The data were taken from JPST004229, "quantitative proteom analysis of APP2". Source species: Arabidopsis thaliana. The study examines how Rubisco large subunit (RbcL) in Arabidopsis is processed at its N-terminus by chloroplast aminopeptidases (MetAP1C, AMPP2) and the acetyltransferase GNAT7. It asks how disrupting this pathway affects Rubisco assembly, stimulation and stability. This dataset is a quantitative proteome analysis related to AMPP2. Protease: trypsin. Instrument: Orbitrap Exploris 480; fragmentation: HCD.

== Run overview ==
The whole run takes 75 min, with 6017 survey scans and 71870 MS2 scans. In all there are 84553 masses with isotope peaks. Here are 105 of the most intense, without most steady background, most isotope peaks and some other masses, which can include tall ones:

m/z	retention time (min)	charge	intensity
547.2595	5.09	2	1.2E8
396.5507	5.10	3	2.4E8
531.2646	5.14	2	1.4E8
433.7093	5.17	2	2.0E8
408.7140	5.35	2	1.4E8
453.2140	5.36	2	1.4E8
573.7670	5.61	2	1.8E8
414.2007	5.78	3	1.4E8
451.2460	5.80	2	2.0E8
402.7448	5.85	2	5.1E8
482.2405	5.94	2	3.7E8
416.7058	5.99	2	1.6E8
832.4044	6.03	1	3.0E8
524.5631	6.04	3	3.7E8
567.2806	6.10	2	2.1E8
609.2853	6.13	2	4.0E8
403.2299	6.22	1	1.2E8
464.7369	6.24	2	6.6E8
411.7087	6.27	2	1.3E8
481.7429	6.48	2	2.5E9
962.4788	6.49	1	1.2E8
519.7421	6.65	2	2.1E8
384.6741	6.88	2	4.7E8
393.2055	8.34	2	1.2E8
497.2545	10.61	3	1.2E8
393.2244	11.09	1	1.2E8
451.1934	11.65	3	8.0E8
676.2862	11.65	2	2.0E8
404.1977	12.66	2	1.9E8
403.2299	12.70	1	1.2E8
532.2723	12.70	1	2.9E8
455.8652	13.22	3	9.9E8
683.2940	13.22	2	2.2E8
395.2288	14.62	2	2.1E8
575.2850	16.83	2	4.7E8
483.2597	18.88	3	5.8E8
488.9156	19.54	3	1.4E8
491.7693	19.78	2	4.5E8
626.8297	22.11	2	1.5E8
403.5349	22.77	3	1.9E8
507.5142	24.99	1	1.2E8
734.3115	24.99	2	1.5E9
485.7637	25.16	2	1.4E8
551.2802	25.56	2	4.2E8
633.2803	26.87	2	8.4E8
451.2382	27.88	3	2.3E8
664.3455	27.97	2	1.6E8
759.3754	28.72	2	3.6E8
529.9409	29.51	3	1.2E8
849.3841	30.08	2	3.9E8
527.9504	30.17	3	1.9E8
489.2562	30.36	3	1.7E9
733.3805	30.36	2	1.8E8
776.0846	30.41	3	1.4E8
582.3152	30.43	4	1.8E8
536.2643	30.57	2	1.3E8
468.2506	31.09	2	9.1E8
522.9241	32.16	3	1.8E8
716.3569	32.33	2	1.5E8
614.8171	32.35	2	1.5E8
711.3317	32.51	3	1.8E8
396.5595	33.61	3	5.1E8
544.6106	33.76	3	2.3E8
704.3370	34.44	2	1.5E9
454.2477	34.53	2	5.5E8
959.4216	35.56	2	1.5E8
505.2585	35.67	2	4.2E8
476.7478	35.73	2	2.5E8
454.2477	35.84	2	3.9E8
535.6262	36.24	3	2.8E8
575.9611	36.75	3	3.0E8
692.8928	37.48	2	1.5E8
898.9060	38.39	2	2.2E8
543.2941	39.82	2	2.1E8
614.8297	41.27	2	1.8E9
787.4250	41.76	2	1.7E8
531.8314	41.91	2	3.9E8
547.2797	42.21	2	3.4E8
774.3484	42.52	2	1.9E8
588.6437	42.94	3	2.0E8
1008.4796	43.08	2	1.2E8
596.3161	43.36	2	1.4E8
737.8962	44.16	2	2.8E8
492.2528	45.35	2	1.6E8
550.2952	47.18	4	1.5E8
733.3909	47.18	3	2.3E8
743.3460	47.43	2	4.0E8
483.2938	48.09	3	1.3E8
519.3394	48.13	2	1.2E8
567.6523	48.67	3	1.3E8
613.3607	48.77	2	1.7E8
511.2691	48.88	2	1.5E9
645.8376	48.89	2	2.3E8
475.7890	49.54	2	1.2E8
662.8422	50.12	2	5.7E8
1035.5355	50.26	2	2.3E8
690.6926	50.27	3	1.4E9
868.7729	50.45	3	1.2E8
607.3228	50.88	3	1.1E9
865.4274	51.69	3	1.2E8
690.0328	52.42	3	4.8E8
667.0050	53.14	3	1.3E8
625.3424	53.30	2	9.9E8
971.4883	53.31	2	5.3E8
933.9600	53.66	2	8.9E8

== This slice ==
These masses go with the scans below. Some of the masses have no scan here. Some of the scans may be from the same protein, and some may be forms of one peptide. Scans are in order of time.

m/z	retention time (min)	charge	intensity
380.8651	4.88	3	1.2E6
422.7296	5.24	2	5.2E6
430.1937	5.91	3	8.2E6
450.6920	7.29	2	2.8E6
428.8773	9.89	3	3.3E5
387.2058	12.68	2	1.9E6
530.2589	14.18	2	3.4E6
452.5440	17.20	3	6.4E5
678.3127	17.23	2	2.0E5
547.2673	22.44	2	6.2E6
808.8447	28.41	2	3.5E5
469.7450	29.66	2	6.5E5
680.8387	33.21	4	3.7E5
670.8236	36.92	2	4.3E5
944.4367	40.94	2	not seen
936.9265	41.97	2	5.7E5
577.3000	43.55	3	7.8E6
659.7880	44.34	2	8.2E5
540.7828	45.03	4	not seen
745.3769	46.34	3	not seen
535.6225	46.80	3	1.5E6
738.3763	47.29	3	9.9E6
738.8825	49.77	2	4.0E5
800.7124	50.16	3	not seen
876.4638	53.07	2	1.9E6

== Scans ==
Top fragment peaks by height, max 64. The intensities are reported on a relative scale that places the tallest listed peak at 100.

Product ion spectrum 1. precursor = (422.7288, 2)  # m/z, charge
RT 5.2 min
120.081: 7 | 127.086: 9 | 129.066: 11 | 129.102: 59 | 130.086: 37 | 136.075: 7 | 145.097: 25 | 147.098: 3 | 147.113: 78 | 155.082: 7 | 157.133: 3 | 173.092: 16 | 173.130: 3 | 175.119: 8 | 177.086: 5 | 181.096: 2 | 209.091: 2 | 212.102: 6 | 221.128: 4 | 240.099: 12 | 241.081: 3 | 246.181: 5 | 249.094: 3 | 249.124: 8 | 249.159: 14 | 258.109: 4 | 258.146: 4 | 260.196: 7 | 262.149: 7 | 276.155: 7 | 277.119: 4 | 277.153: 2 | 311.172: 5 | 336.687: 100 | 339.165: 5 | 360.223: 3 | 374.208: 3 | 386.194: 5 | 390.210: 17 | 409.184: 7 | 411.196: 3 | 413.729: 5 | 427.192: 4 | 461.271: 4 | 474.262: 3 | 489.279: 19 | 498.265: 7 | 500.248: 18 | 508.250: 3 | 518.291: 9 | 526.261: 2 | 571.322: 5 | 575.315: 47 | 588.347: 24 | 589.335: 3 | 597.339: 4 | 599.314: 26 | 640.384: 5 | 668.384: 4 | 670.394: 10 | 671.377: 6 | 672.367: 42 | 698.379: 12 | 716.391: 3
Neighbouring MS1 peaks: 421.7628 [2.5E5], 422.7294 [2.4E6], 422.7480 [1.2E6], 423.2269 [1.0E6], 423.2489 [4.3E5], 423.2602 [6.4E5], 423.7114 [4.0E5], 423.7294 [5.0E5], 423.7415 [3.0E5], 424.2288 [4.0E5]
Peak labels:
147.113 → y1
246.181 → y2
360.223 → y4
461.271 → y5
518.291 → y6
575.315 → y7
672.367 → y8
336.687 → y8++
173.092 → b2
129.102 → y1-H2O
130.086 → y1-NH3
155.082 → b2-H2O
145.097 → a2
413.729 → precursor-H2O++
212.102 → internal PGG
427.192 → internal PGGTGG
ID: ATPGGTGGVK, probability 99%
From: Branched-chain-amino-acid aminotransferase 3, chloroplastic (BCAT3, Q9M401) (or a close relative)

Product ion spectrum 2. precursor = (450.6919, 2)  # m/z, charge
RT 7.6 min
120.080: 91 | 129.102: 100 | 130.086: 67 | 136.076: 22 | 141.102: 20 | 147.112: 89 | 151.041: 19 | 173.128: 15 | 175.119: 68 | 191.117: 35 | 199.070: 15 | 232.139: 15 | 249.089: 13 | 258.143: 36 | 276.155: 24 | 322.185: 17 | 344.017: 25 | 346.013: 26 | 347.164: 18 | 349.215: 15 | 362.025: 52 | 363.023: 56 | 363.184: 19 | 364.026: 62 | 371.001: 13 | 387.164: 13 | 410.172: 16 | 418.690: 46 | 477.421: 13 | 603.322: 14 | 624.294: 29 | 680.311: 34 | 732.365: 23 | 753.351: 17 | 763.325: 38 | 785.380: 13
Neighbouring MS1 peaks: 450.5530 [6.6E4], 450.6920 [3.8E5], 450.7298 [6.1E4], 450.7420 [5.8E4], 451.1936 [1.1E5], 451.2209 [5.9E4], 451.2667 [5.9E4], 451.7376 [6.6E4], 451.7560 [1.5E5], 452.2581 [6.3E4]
Peak labels:
147.112 → y1
276.155 → y2
363.184 → y3
624.294 → y5
753.351 → y6
129.102 → y1-H2O
130.086 → y1-NH3
258.143 → y2-H2O
249.089 → a2
418.690 → precursor-CH4SO++
120.080 → immonium F
ID: M(ox)ENFSEK, probability 99%
From: Methylesterase 2 (MES2, O80476)

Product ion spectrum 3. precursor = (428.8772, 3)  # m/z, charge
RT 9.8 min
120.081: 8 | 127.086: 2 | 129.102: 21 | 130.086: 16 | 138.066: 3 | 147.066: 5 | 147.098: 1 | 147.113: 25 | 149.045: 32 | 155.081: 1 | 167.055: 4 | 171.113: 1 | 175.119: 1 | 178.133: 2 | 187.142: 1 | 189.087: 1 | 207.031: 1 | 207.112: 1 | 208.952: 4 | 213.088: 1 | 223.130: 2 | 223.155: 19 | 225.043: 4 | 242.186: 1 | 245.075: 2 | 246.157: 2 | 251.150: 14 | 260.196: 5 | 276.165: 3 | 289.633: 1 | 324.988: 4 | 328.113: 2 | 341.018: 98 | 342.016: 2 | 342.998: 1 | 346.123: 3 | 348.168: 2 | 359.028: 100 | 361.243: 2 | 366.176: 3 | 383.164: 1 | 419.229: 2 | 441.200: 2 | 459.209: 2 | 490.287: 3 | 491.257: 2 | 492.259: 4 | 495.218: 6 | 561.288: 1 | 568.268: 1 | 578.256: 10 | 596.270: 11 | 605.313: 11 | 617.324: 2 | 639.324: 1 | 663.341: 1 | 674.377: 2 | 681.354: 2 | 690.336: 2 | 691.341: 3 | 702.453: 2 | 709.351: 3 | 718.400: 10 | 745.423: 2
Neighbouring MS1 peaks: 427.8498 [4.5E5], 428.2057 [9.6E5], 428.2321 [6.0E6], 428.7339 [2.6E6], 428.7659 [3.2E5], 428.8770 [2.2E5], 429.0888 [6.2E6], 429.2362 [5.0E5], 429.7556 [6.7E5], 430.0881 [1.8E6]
Peak labels: none made
ID: not identified
Several fragments fit a peptide of similar m/z: HIDETLK [z=2] - y1 147.113, b2 251.150, y2 260.196, y3 361.243, b3 366.176, y4 490.287, b4 495.218, b5 596.270, y5 605.313, b6 709.351, y6 718.400

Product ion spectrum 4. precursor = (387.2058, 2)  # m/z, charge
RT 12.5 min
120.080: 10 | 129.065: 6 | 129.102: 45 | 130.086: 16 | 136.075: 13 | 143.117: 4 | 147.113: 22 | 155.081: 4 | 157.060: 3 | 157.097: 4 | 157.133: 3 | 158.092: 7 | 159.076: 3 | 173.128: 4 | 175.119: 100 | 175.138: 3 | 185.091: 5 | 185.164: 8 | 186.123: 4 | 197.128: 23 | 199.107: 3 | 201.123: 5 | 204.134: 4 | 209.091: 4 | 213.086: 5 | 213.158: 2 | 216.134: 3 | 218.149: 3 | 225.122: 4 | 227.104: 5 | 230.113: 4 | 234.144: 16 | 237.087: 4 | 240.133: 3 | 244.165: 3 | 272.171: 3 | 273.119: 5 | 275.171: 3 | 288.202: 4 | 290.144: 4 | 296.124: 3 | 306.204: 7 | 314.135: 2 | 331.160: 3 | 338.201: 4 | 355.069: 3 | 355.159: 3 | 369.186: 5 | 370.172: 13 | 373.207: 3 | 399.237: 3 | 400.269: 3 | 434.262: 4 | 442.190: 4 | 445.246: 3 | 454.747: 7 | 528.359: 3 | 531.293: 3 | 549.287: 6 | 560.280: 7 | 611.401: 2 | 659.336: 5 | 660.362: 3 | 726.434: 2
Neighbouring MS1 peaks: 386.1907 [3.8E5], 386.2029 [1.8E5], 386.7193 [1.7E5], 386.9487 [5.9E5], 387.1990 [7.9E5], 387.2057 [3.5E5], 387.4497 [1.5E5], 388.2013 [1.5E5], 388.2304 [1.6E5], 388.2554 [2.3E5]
Peak labels:
147.113 → y1
434.262 → y4
549.287 → y5
225.122 → b2
129.102 → y1-H2O
130.086 → y1-NH3
197.128 → a2
ID: (pyro)-QLDSSLK, probability 40%
From: Developmental protein SEPALLATA 3 (SEP3, O22456), if the peptide is right

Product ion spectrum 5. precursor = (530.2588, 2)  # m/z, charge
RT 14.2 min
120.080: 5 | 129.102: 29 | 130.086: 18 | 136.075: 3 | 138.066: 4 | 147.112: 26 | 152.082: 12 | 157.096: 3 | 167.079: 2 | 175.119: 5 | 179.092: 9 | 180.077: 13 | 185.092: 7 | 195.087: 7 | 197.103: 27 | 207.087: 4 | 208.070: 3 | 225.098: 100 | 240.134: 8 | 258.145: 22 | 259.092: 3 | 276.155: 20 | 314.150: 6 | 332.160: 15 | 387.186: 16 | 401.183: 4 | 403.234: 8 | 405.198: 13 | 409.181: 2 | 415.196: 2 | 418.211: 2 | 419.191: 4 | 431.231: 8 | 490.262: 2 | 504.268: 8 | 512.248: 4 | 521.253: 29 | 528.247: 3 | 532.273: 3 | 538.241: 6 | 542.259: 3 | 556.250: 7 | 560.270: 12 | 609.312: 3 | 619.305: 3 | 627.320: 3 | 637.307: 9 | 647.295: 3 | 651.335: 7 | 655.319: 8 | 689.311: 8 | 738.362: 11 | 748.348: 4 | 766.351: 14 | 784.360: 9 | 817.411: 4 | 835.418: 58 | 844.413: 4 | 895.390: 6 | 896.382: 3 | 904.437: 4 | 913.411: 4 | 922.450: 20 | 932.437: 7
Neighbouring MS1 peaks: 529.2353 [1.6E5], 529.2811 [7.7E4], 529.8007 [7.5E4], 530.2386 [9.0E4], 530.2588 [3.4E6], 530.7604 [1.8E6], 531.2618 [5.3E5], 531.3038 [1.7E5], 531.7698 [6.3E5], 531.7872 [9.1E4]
Peak labels:
147.112 → y1
276.155 → y2
405.198 → y3
504.268 → y4
651.335 → y5
738.362 → y6
835.418 → y7
418.211 → y7++
922.450 → y8
225.098 → b2
409.181 → b4
556.250 → b5
655.319 → b6
784.360 → b7
913.411 → b8
129.102 → y1-H2O
130.086 → y1-NH3
258.145 → y2-H2O
387.186 → y3-H2O
817.411 → y7-H2O
904.437 → y8-H2O
207.087 → b2-H2O
538.241 → b5-H2O
637.307 → b6-H2O
766.351 → b7-H2O
895.390 → b8-H2O
197.103 → a2
627.320 → a6
521.253 → precursor-H2O++
157.096 → internal SP-CO
167.079 → internal SP-H2O
185.092 → internal SP
259.092 → internal EE
314.150 → internal PSF-H2O
332.160 → internal PSF
419.191 → internal SPSF
431.231 → internal PSFV
560.270 → internal PSFVE
689.311 → internal PSFVEE
120.080 → immonium F
ID: HSPSFVEEK, probability 99%
From: Methylesterase 2 (MES2, O80476)

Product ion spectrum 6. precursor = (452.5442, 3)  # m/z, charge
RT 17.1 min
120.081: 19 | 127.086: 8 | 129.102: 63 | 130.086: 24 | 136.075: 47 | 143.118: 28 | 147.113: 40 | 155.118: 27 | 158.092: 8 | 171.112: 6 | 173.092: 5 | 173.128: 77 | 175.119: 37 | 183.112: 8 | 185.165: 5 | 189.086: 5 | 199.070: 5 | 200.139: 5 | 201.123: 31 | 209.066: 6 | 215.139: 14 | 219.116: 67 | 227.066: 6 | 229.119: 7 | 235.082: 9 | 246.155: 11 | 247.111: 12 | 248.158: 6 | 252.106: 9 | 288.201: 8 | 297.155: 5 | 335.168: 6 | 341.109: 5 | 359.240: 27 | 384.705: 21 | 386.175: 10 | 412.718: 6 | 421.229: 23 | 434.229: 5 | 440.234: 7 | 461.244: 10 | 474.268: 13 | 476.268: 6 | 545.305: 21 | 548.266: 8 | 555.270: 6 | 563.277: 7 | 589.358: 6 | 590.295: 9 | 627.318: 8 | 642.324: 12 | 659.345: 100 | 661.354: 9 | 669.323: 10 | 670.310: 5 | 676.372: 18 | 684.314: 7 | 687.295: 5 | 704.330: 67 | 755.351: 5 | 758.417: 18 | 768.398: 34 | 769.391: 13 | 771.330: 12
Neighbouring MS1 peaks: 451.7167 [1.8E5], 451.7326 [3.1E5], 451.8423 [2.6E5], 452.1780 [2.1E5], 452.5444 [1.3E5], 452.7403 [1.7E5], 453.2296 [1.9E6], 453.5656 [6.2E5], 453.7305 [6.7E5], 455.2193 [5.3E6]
Peak labels:
175.119 → y1
440.234 → y3
555.270 → y4
684.314 → y5
771.330 → y6
386.175 → y6++
158.092 → y1-NH3
227.066 → b2-H2O
341.109 → b3-H2O
ID: EDNIISEDHQR, probability 90%
From: Methylesterase 2 (MES2, O80476)

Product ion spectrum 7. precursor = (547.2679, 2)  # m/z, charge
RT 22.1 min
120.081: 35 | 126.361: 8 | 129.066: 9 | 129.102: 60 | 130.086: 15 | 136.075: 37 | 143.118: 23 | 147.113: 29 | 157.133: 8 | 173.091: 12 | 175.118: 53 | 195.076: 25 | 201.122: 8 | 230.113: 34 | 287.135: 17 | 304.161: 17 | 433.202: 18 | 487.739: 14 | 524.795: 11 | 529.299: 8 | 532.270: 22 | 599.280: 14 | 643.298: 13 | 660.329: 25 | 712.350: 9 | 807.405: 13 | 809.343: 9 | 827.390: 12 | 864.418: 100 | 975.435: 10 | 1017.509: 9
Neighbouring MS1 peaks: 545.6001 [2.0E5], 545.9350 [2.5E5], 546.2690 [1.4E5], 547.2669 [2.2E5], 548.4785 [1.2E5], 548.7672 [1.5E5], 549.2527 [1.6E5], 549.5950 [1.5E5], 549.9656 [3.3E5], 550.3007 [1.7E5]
Peak labels:
175.118 → y1
304.161 → y2
433.202 → y3
532.270 → y4
660.329 → y5
864.418 → y7
230.113 → b2
287.135 → b3
643.298 → y5-NH3
487.739 → y8-H2O++
120.081 → immonium F
ID: TQGFQVEER, probability 99%
From: Branched-chain-amino-acid aminotransferase 3, chloroplastic (BCAT3, Q9M401)

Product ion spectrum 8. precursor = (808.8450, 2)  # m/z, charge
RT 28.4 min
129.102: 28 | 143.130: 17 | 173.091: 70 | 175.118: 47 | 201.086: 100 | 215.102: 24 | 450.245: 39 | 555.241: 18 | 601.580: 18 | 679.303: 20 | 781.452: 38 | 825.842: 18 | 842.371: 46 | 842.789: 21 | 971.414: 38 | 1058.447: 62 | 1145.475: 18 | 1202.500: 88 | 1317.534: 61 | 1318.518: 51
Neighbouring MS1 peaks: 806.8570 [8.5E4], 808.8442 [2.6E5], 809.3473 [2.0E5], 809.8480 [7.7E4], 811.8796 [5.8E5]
Peak labels:
175.118 → y1
450.245 → y3
679.303 → y5
842.371 → y6
971.414 → y7
1058.447 → y8
1145.475 → y9
1202.500 → y10
1317.534 → y11
201.086 → b2
173.091 → a2
215.102 → internal VD
ID: AEVDGSSEYNDFQR, probability 99%
From: Probable inactive purple acid phosphatase 1 (PAP1, Q9LMX4)

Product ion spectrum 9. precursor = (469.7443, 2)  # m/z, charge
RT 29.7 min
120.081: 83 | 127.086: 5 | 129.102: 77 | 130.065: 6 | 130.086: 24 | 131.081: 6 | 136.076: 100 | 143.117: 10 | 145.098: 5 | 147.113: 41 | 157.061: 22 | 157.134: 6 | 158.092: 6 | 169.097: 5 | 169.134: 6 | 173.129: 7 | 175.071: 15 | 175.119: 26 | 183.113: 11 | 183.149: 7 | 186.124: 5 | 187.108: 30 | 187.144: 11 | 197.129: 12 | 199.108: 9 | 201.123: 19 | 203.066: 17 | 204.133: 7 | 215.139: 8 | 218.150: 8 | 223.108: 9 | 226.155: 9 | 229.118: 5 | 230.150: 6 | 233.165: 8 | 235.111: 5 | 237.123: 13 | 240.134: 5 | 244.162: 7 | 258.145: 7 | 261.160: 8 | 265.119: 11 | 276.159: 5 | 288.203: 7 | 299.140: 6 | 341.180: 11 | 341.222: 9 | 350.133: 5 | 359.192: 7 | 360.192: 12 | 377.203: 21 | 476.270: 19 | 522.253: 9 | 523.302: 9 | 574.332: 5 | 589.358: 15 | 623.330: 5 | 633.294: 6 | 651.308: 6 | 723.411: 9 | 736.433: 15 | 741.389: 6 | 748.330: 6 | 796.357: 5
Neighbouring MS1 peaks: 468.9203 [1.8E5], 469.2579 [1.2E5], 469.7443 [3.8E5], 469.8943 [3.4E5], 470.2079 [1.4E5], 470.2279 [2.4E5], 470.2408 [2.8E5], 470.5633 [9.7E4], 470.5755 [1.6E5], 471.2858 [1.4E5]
Peak labels:
147.113 → y1
276.159 → y2
377.203 → y3
476.270 → y4
589.358 → y5
736.433 → y6
203.066 → b2
350.133 → b3
129.102 → y1-H2O
130.086 → y1-NH3
258.145 → y2-H2O
359.192 → y3-H2O
175.071 → a2
120.081 → immonium F
ID: SDFLVTEK, probability 99%
From: Serine/threonine-protein kinase STN8, chloroplastic (STN8, Q9LZV4)

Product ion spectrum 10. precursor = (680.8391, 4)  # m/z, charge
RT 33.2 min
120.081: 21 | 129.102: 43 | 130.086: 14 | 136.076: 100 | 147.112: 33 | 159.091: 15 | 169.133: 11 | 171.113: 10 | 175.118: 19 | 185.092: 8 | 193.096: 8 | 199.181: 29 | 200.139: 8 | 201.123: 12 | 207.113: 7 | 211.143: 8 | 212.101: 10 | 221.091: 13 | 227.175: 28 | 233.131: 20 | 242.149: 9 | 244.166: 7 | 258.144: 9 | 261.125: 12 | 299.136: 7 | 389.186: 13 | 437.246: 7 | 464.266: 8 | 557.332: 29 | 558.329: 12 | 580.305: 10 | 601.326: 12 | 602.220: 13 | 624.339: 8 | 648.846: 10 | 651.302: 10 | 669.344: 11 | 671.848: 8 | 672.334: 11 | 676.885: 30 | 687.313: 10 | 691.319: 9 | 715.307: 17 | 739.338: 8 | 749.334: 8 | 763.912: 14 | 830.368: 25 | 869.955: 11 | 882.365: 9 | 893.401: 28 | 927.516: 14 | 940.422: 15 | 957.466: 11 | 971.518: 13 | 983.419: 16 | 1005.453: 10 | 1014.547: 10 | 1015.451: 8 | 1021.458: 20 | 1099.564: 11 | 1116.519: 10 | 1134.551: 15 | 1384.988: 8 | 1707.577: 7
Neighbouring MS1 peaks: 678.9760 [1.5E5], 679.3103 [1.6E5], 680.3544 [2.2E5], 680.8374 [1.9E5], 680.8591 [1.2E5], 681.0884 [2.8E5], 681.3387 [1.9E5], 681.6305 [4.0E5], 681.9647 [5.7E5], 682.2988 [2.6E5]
Peak labels:
175.118 → y1
601.326 → y5
927.516 → y8
464.266 → y8++
1014.547 → y9
676.885 → y12++
763.912 → y14++
669.344 → y19+++
602.220 → b5
715.307 → b6
983.419 → b9
185.092 → b2-CH4SO
651.302 → b6-CH4SO
221.091 → a2
687.313 → a6
ID: M(ox)TDTHIPGNPNSSPIQSPTKPESLR, probability 90%
From: Guanylate kinase 3, chloroplastic (GK3, Q94JM2)

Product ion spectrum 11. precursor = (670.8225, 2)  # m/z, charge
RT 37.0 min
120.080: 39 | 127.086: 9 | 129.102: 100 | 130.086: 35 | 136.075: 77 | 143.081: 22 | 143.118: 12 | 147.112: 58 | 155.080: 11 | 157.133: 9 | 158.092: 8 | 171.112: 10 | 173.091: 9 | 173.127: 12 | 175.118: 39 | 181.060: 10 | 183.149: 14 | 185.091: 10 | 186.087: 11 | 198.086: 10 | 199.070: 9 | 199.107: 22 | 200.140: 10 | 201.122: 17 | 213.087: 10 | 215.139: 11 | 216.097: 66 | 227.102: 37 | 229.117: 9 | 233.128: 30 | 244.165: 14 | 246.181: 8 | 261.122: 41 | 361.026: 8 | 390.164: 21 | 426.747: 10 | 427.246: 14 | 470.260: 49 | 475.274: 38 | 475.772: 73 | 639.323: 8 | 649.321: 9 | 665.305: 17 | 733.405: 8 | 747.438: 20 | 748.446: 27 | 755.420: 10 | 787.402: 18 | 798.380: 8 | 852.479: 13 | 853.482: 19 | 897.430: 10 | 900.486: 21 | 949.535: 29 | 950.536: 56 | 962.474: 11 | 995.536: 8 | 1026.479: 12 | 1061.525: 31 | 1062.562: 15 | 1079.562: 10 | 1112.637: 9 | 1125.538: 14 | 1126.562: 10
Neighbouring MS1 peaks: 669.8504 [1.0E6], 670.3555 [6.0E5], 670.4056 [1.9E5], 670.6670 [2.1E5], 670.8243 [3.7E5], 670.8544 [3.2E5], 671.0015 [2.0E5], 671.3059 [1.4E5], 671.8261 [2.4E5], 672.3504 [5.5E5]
Peak labels:
147.112 → y1
246.181 → y2
798.380 → y6
897.430 → y7
1026.479 → y8
1125.538 → y9
216.097 → b2
129.102 → y1-H2O
130.086 → y1-NH3
962.474 → y8-CH4SO
198.086 → b2-H2O
199.070 → b2-NH3
120.080 → immonium F
ID: SQVEVM(ox)EFEVK, probability 99%
From: Transmembrane emp24 domain-containing protein p24delta10 (At1g69460, Q8VY92)
Further peaks fit a co-eluting peptide: YPEPPLATPPEK [z=2] - b2 261.122, b3 390.164, y4 470.260, y8 852.479, y9 949.535

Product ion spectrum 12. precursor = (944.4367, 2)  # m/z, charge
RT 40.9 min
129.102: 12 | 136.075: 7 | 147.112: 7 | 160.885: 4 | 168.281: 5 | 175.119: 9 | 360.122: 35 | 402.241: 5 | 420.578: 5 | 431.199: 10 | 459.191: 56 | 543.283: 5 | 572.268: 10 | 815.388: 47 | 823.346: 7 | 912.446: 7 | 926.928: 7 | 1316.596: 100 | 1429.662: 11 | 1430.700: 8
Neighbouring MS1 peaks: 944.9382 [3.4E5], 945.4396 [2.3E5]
Peak labels:
175.119 → y1
815.388 → y7
1316.596 → y12
360.122 → b3
459.191 → b4
ID: DPM(ox)VIPSTTDPEDEGLR, probability 90%
From: 2-oxoglutarate (2OG) and Fe(II)-dependent oxygenase superfamily protein (2-OXOGLUTARATE, Q9LJ65)

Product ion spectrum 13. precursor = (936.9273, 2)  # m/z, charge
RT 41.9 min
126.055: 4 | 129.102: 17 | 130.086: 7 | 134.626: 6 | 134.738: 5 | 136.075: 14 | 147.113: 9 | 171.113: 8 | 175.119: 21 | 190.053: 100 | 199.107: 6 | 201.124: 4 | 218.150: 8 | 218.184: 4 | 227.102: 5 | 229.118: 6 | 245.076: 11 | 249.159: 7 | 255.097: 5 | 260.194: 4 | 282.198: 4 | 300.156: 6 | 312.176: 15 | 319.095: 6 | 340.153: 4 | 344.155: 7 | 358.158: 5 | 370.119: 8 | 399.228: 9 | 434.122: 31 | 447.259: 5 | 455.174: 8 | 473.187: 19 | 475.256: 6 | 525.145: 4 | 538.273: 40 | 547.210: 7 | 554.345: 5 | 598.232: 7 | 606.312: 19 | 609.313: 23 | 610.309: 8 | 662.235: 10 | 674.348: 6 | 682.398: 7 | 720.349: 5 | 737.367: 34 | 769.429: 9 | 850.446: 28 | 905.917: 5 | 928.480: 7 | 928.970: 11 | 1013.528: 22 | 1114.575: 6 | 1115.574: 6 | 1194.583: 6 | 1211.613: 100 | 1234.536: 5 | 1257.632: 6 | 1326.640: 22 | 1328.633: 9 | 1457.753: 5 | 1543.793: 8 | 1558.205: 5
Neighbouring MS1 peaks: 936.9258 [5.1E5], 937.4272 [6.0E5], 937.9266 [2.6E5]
Peak labels:
175.119 → y1
312.176 → y2
538.273 → y4
609.313 → y5
737.367 → y6
850.446 → y7
1013.528 → y8
1114.575 → y9
1211.613 → y10
606.312 → y10++
1326.640 → y11
190.053 → b1
319.095 → b2
434.122 → b3
547.210 → b4
662.235 → b5
720.349 → y6-NH3
1194.583 → y10-NH3
255.097 → b2-CH4SO
598.232 → b5-CH4SO
171.113 → internal PT-CO
199.107 → internal PT
201.124 → internal DL-CO
227.102 → internal PE
229.118 → internal DL
245.076 → internal ED
358.158 → internal EDL
473.187 → internal EDLD
475.256 → internal PTYI
674.348 → internal PTYIQA
136.075 → immonium Y
1115.574 → y9 13C
ID: (ac)-M(ox)EDLDPTYIQAPEHR, probability 99%
From: 2-oxoglutarate (2OG) and Fe(II)-dependent oxygenase superfamily protein (2-OXOGLUTARATE, Q9LJ65)

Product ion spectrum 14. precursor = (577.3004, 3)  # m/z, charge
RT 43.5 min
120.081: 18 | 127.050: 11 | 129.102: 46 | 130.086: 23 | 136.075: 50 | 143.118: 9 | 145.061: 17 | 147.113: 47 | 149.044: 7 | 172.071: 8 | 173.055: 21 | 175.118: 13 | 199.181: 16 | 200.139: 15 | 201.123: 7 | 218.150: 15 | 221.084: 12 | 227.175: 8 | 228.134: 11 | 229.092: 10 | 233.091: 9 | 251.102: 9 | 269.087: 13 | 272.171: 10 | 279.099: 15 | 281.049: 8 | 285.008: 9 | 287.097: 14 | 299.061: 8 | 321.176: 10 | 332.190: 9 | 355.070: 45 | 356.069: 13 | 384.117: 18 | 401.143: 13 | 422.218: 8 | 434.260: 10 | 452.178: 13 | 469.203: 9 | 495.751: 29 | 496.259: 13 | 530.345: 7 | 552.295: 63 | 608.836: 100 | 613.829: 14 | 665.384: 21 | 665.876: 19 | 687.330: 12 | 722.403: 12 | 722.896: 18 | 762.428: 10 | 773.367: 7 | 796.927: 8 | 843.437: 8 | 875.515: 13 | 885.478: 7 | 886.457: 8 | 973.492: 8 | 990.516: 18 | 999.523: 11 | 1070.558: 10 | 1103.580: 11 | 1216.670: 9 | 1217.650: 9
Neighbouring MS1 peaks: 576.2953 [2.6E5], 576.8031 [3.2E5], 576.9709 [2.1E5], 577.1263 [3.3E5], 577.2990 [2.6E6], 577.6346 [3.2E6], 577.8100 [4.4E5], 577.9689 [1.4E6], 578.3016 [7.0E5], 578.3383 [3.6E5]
Peak labels:
147.113 → y1
218.150 → y2
332.190 → y3
687.330 → y6
843.437 → y7
422.218 → y7++
990.516 → y8
495.751 → y8++
1103.580 → y9
552.295 → y9++
1216.670 → y10
608.836 → y10++
665.384 → y11++
722.403 → y12++
173.055 → b2
287.097 → b3
401.143 → b4
129.102 → y1-H2O
130.086 → y1-NH3
200.139 → y2-H2O
201.123 → y2-NH3
269.087 → b3-H2O
384.117 → b4-NH3
145.061 → a2
172.071 → internal GN
199.181 → internal IL-CO
227.175 → internal IL
228.134 → internal NI
229.092 → internal NN
530.345 → internal LLFR
120.081 → immonium F
ID: DGNNILLFRPEENAK, probability 99%
From: Branched-chain-amino-acid aminotransferase 3, chloroplastic (BCAT3, Q9M401)

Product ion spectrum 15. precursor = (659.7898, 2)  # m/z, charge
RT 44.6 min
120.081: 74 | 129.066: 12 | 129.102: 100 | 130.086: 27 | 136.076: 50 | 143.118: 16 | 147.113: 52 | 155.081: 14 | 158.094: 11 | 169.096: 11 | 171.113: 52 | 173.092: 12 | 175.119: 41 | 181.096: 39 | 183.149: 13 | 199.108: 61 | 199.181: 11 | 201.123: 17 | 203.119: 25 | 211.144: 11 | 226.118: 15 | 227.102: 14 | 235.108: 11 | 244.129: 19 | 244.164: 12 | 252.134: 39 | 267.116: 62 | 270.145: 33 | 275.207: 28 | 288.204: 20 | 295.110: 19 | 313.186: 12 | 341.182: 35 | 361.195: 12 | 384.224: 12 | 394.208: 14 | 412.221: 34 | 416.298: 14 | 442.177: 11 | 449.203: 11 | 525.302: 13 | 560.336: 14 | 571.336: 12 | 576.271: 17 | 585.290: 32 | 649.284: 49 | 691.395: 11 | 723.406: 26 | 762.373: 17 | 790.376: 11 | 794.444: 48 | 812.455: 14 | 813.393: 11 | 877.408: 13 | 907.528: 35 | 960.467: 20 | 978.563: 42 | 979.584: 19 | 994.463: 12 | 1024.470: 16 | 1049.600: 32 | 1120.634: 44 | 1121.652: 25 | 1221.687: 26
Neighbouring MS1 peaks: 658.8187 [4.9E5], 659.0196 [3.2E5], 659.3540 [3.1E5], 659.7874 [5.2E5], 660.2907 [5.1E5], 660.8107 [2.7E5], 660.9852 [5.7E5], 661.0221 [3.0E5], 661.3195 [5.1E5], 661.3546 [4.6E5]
Peak labels:
147.113 → y1
649.284 → y5
762.373 → y6
877.408 → y7
1024.470 → y8
295.110 → b2
442.177 → b3
129.102 → y1-H2O
130.086 → y1-NH3
585.290 → y5-CH4SO
813.393 → y7-CH4SO
960.467 → y8-CH4SO
267.116 → a2
120.081 → immonium F
ID: M(ox)FFDLPM(ox)EEK, probability 99%
From: 2-oxoglutarate (2OG) and Fe(II)-dependent oxygenase superfamily protein (2-OXOGLUTARATE, Q9LJ65)

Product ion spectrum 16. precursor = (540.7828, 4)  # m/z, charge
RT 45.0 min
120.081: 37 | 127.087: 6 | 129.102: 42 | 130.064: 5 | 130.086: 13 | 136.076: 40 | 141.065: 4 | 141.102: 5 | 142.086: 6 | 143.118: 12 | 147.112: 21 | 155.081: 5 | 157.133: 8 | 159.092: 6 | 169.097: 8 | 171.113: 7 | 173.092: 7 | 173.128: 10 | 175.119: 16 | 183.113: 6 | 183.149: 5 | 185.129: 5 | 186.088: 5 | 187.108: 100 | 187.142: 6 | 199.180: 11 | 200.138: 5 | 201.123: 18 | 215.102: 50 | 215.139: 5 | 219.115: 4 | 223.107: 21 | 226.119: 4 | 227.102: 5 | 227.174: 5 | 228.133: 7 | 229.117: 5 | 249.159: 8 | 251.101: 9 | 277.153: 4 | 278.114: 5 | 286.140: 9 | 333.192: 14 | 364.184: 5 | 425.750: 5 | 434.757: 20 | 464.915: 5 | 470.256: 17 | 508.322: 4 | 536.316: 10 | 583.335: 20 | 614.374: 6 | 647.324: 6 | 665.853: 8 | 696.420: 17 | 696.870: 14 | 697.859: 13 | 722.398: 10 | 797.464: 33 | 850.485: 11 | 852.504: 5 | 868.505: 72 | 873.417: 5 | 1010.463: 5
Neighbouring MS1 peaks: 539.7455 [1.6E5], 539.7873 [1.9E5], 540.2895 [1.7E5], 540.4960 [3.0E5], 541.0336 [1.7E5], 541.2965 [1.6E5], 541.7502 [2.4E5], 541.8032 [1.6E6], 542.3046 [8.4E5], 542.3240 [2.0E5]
Peak labels:
147.112 → y1
286.140 → y5++
229.117 → y6+++
873.417 → y8
1010.463 → y9
647.324 → y12++
251.101 → b2
364.184 → b3
129.102 → y1-H2O
130.086 → y1-NH3
223.107 → a2
136.076 → immonium Y
ID: SYILYNIGLIHTSNGEHTK, probability 90%
From: Photosystem I assembly protein Ycf3 (ycf3, P61843)

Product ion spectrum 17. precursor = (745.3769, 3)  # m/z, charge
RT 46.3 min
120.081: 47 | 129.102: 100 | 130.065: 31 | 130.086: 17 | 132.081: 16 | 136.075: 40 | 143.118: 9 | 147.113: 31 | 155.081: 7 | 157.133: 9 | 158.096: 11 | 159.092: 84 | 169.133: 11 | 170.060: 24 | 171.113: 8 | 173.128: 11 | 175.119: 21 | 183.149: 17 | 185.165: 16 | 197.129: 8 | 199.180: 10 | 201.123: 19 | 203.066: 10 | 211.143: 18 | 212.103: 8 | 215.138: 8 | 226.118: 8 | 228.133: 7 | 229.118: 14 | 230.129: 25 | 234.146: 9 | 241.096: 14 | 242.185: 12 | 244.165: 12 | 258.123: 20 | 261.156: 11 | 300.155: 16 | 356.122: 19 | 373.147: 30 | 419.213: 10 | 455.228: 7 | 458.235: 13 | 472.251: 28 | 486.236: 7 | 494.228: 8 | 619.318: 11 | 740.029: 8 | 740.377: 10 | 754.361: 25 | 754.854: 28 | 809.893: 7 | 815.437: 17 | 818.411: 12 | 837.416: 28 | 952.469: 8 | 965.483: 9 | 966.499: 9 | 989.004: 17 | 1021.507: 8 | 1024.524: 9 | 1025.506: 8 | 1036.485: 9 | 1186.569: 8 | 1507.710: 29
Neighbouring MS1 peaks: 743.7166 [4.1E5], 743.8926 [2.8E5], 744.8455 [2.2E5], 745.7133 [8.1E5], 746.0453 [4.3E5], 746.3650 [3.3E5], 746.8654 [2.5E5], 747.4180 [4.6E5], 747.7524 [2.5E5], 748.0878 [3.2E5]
Peak labels: none made
ID: no peptide assigned

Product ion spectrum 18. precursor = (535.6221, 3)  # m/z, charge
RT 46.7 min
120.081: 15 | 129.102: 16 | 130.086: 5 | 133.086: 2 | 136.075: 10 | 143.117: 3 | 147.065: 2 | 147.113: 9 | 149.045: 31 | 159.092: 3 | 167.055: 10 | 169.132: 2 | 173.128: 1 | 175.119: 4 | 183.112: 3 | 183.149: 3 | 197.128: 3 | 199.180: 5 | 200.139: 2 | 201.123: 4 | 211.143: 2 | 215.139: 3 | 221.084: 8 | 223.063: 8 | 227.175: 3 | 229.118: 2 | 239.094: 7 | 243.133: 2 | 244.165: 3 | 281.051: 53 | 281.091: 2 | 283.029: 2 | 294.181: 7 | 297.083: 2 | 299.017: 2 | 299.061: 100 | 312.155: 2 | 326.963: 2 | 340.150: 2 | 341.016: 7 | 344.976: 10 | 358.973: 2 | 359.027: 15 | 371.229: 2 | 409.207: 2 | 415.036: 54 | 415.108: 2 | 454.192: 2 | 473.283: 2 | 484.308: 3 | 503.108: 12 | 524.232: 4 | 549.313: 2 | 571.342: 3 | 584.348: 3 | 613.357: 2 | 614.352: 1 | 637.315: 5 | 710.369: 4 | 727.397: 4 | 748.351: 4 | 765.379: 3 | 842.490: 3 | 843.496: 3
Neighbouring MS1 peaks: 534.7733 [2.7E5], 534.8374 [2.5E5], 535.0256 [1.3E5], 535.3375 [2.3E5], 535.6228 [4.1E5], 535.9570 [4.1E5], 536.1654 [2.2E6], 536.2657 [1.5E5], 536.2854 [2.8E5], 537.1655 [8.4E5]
Peak labels:
147.113 → y1
294.181 → y2
409.207 → y3
524.232 → y4
637.315 → y5
765.379 → y6
371.229 → b3
484.308 → b4
613.357 → b5
727.397 → b6
129.102 → y1-H2O
130.086 → y1-NH3
748.351 → y6-NH3
710.369 → b6-NH3
120.081 → immonium F
ID: KLEIENIQIDDFK, probability 90%
From: 2-oxoglutarate (2OG) and Fe(II)-dependent oxygenase superfamily protein (2-OXOGLUTARATE, Q9LJ65)

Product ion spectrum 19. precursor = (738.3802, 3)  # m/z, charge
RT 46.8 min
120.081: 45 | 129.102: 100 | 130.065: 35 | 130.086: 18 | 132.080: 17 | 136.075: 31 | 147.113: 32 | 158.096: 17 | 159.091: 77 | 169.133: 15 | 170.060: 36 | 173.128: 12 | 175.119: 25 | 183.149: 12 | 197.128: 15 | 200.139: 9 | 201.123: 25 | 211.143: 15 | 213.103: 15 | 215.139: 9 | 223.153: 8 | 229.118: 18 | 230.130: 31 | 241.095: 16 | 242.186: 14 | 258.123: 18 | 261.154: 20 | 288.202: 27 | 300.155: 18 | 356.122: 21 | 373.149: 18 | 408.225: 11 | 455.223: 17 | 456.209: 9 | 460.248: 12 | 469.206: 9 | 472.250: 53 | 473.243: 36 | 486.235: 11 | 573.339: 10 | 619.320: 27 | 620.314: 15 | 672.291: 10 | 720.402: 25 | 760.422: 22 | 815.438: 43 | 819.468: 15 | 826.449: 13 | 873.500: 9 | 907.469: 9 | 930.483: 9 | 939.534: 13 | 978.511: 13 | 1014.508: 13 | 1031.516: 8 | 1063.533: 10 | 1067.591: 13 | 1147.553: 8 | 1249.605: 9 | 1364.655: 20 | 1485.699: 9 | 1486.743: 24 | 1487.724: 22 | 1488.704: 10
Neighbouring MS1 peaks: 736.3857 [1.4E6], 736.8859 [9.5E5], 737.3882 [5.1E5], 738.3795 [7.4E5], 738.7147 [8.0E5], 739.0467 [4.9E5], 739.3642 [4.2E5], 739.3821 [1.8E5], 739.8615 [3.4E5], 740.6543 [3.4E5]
Peak labels:
147.113 → y1
261.154 → y2
472.250 → y4
619.320 → y5
815.438 → y7
408.225 → y7++
930.483 → y8
1031.516 → y9
1486.743 → y14
978.511 → y18++
258.123 → b2
373.149 → b3
486.235 → b4
1067.591 → b10
129.102 → y1-H2O
130.086 → y1-NH3
455.223 → y4-NH3
1014.508 → y9-NH3
230.130 → a2
300.155 → internal ADI
456.209 → internal PGSVN(deam)
120.081 → immonium F
159.091 → immonium W
ID: WADIIKPGSVN(deam)TDPVFPNNK, probability 98%
From: Photosystem I chlorophyll a/b-binding protein 2, chloroplastic (LHCA2, Q9SYW8)

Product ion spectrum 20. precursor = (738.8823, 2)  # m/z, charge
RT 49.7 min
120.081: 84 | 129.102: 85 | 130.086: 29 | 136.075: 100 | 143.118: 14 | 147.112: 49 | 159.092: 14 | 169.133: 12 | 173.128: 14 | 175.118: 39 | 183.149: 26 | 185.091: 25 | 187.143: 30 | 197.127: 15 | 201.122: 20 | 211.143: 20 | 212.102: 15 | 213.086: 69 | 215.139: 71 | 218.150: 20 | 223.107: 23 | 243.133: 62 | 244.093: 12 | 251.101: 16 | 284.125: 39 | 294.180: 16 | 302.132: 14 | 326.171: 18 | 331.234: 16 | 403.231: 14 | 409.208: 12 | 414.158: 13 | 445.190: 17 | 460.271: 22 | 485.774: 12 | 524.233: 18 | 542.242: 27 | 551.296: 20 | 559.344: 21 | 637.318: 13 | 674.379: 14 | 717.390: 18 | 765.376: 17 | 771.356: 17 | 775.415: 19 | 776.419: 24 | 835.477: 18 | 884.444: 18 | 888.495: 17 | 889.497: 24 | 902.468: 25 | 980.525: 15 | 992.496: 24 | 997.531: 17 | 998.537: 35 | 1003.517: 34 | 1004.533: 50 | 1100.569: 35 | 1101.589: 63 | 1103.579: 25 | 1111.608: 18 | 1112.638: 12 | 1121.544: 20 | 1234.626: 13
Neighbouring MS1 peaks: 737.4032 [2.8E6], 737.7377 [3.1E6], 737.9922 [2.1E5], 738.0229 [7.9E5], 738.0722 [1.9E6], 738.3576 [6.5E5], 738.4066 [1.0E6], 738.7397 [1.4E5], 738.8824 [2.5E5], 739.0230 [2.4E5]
Against scan 18, this peptide measures about 128.09 Da lighter. Recurring here: that scan's y1, y2, y3, y4, y5 and y6. Shifted by that mass: that scan's b3 to 243.133 (b2 here).
Peak labels:
147.112 → y1
294.180 → y2
409.208 → y3
524.233 → y4
637.318 → y5
765.376 → y6
992.496 → y8
1121.544 → y9
1234.626 → y10
243.133 → b2
129.102 → y1-H2O
130.086 → y1-NH3
215.139 → a2
120.081 → immonium F
ID: LEIENIQIDDFK, probability 99%
From: 2-oxoglutarate (2OG) and Fe(II)-dependent oxygenase superfamily protein (2-OXOGLUTARATE, Q9LJ65)
Further peaks fit a co-eluting peptide: KKFETLSYLPDLTDVELAK [z=3] - y2 218.150, y3 331.234, y4 460.271, y5 559.344, y7 775.415, y8 888.495, b8 997.531

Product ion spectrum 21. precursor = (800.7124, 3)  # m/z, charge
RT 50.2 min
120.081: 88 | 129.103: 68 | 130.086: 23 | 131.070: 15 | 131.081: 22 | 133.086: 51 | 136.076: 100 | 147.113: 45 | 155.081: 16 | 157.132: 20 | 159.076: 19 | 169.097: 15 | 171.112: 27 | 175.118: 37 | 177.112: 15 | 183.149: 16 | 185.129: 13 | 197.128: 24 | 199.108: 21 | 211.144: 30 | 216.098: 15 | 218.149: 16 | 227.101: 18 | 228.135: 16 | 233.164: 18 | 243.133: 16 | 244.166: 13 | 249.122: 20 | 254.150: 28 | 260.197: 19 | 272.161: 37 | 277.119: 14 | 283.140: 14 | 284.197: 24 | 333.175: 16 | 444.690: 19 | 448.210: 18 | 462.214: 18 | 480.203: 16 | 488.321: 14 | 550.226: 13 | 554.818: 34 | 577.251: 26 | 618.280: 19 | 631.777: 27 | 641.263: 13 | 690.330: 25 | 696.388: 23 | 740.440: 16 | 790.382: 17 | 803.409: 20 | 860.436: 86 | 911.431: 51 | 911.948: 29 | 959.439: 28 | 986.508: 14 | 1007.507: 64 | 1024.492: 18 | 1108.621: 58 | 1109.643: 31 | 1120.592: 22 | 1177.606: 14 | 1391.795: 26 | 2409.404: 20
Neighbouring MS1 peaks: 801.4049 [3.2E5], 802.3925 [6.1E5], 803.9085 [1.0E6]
Peak labels:
147.113 → y1
218.149 → y2
333.175 → y3
462.214 → y4
577.251 → y5
690.330 → y6
803.409 → y7
860.436 → y8
1007.507 → y9
1120.592 → y10
159.076 → b2
129.103 → y1-H2O
130.086 → y1-NH3
550.226 → b11-H2O++
631.777 → b12-H2O++
131.081 → a2
228.135 → a3
284.197 → internal GLI
120.081 → immonium F
136.076 → immonium Y
ID: GTPM(ox)RPGAM(ox)DAYLFGLIDEDAK, probability 99%
From: Glucan endo-1,3-beta-glucosidase 5 (At4g31140, Q9M088)

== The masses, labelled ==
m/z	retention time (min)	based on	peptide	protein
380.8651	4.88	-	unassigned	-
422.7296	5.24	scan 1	ATPGGTGGVK	BCAT3 (or a close relative)
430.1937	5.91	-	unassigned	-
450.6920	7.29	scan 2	M(ox)ENFSEK	MES2
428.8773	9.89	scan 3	unassigned	-
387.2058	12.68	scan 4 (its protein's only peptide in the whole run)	(pyro)-QLDSSLK (only a guess)	SEP3, if the peptide is right (rests on one peptide)
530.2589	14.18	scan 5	HSPSFVEEK	MES2
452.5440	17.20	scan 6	EDNIISEDHQR	MES2
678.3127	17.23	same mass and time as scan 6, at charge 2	EDNIISEDHQR	MES2
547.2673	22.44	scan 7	TQGFQVEER	BCAT3
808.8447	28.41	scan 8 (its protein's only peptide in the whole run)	AEVDGSSEYNDFQR	PAP1 (rests on one peptide)
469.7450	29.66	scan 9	SDFLVTEK	STN8
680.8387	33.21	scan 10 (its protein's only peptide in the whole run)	M(ox)TDTHIPGNPNSSPIQSPTKPESLR	GK3 (rests on one peptide)
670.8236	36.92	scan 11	SQVEVM(ox)EFEVK	At1g69460
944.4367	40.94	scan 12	DPM(ox)VIPSTTDPEDEGLR	2-OXOGLUTARATE
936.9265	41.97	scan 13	(ac)-M(ox)EDLDPTYIQAPEHR	2-OXOGLUTARATE
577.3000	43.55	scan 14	DGNNILLFRPEENAK	BCAT3
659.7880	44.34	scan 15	M(ox)FFDLPM(ox)EEK	2-OXOGLUTARATE
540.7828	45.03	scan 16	SYILYNIGLIHTSNGEHTK	ycf3
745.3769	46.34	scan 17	unassigned	-
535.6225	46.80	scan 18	KLEIENIQIDDFK	2-OXOGLUTARATE
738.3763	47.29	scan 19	WADIIKPGSVN(deam)TDPVFPNNK	LHCA2
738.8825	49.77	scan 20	LEIENIQIDDFK	2-OXOGLUTARATE
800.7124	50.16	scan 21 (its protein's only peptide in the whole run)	GTPM(ox)RPGAM(ox)DAYLFGLIDEDAK	At4g31140 (rests on one peptide)
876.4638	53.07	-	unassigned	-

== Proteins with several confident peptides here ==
- Scans 1, 7 and 14: 3 peptides of Branched-chain-amino-acid aminotransferase 3, chloroplastic (BCAT3, Q9M401). These scans cover residues 142-156, 250-259 and 333-341 of its 413 residues. 1 of the peptides could also come from a close relative.
- Scans 2, 5 and 6: 3 peptides of Methylesterase 2 (MES2, O80476). These scans cover residues 117-125, 192-198 and 212-222 of its 263 residues.
- Scans 12, 13, 15, 18 and 20: 5 peptides of 2-oxoglutarate (2OG) and Fe(II)-dependent oxygenase superfamily protein (2-OXOGLUTARATE, Q9LJ65). These scans cover residues 1-15, 80-89, 124-140 and 334-346 of its 349 residues.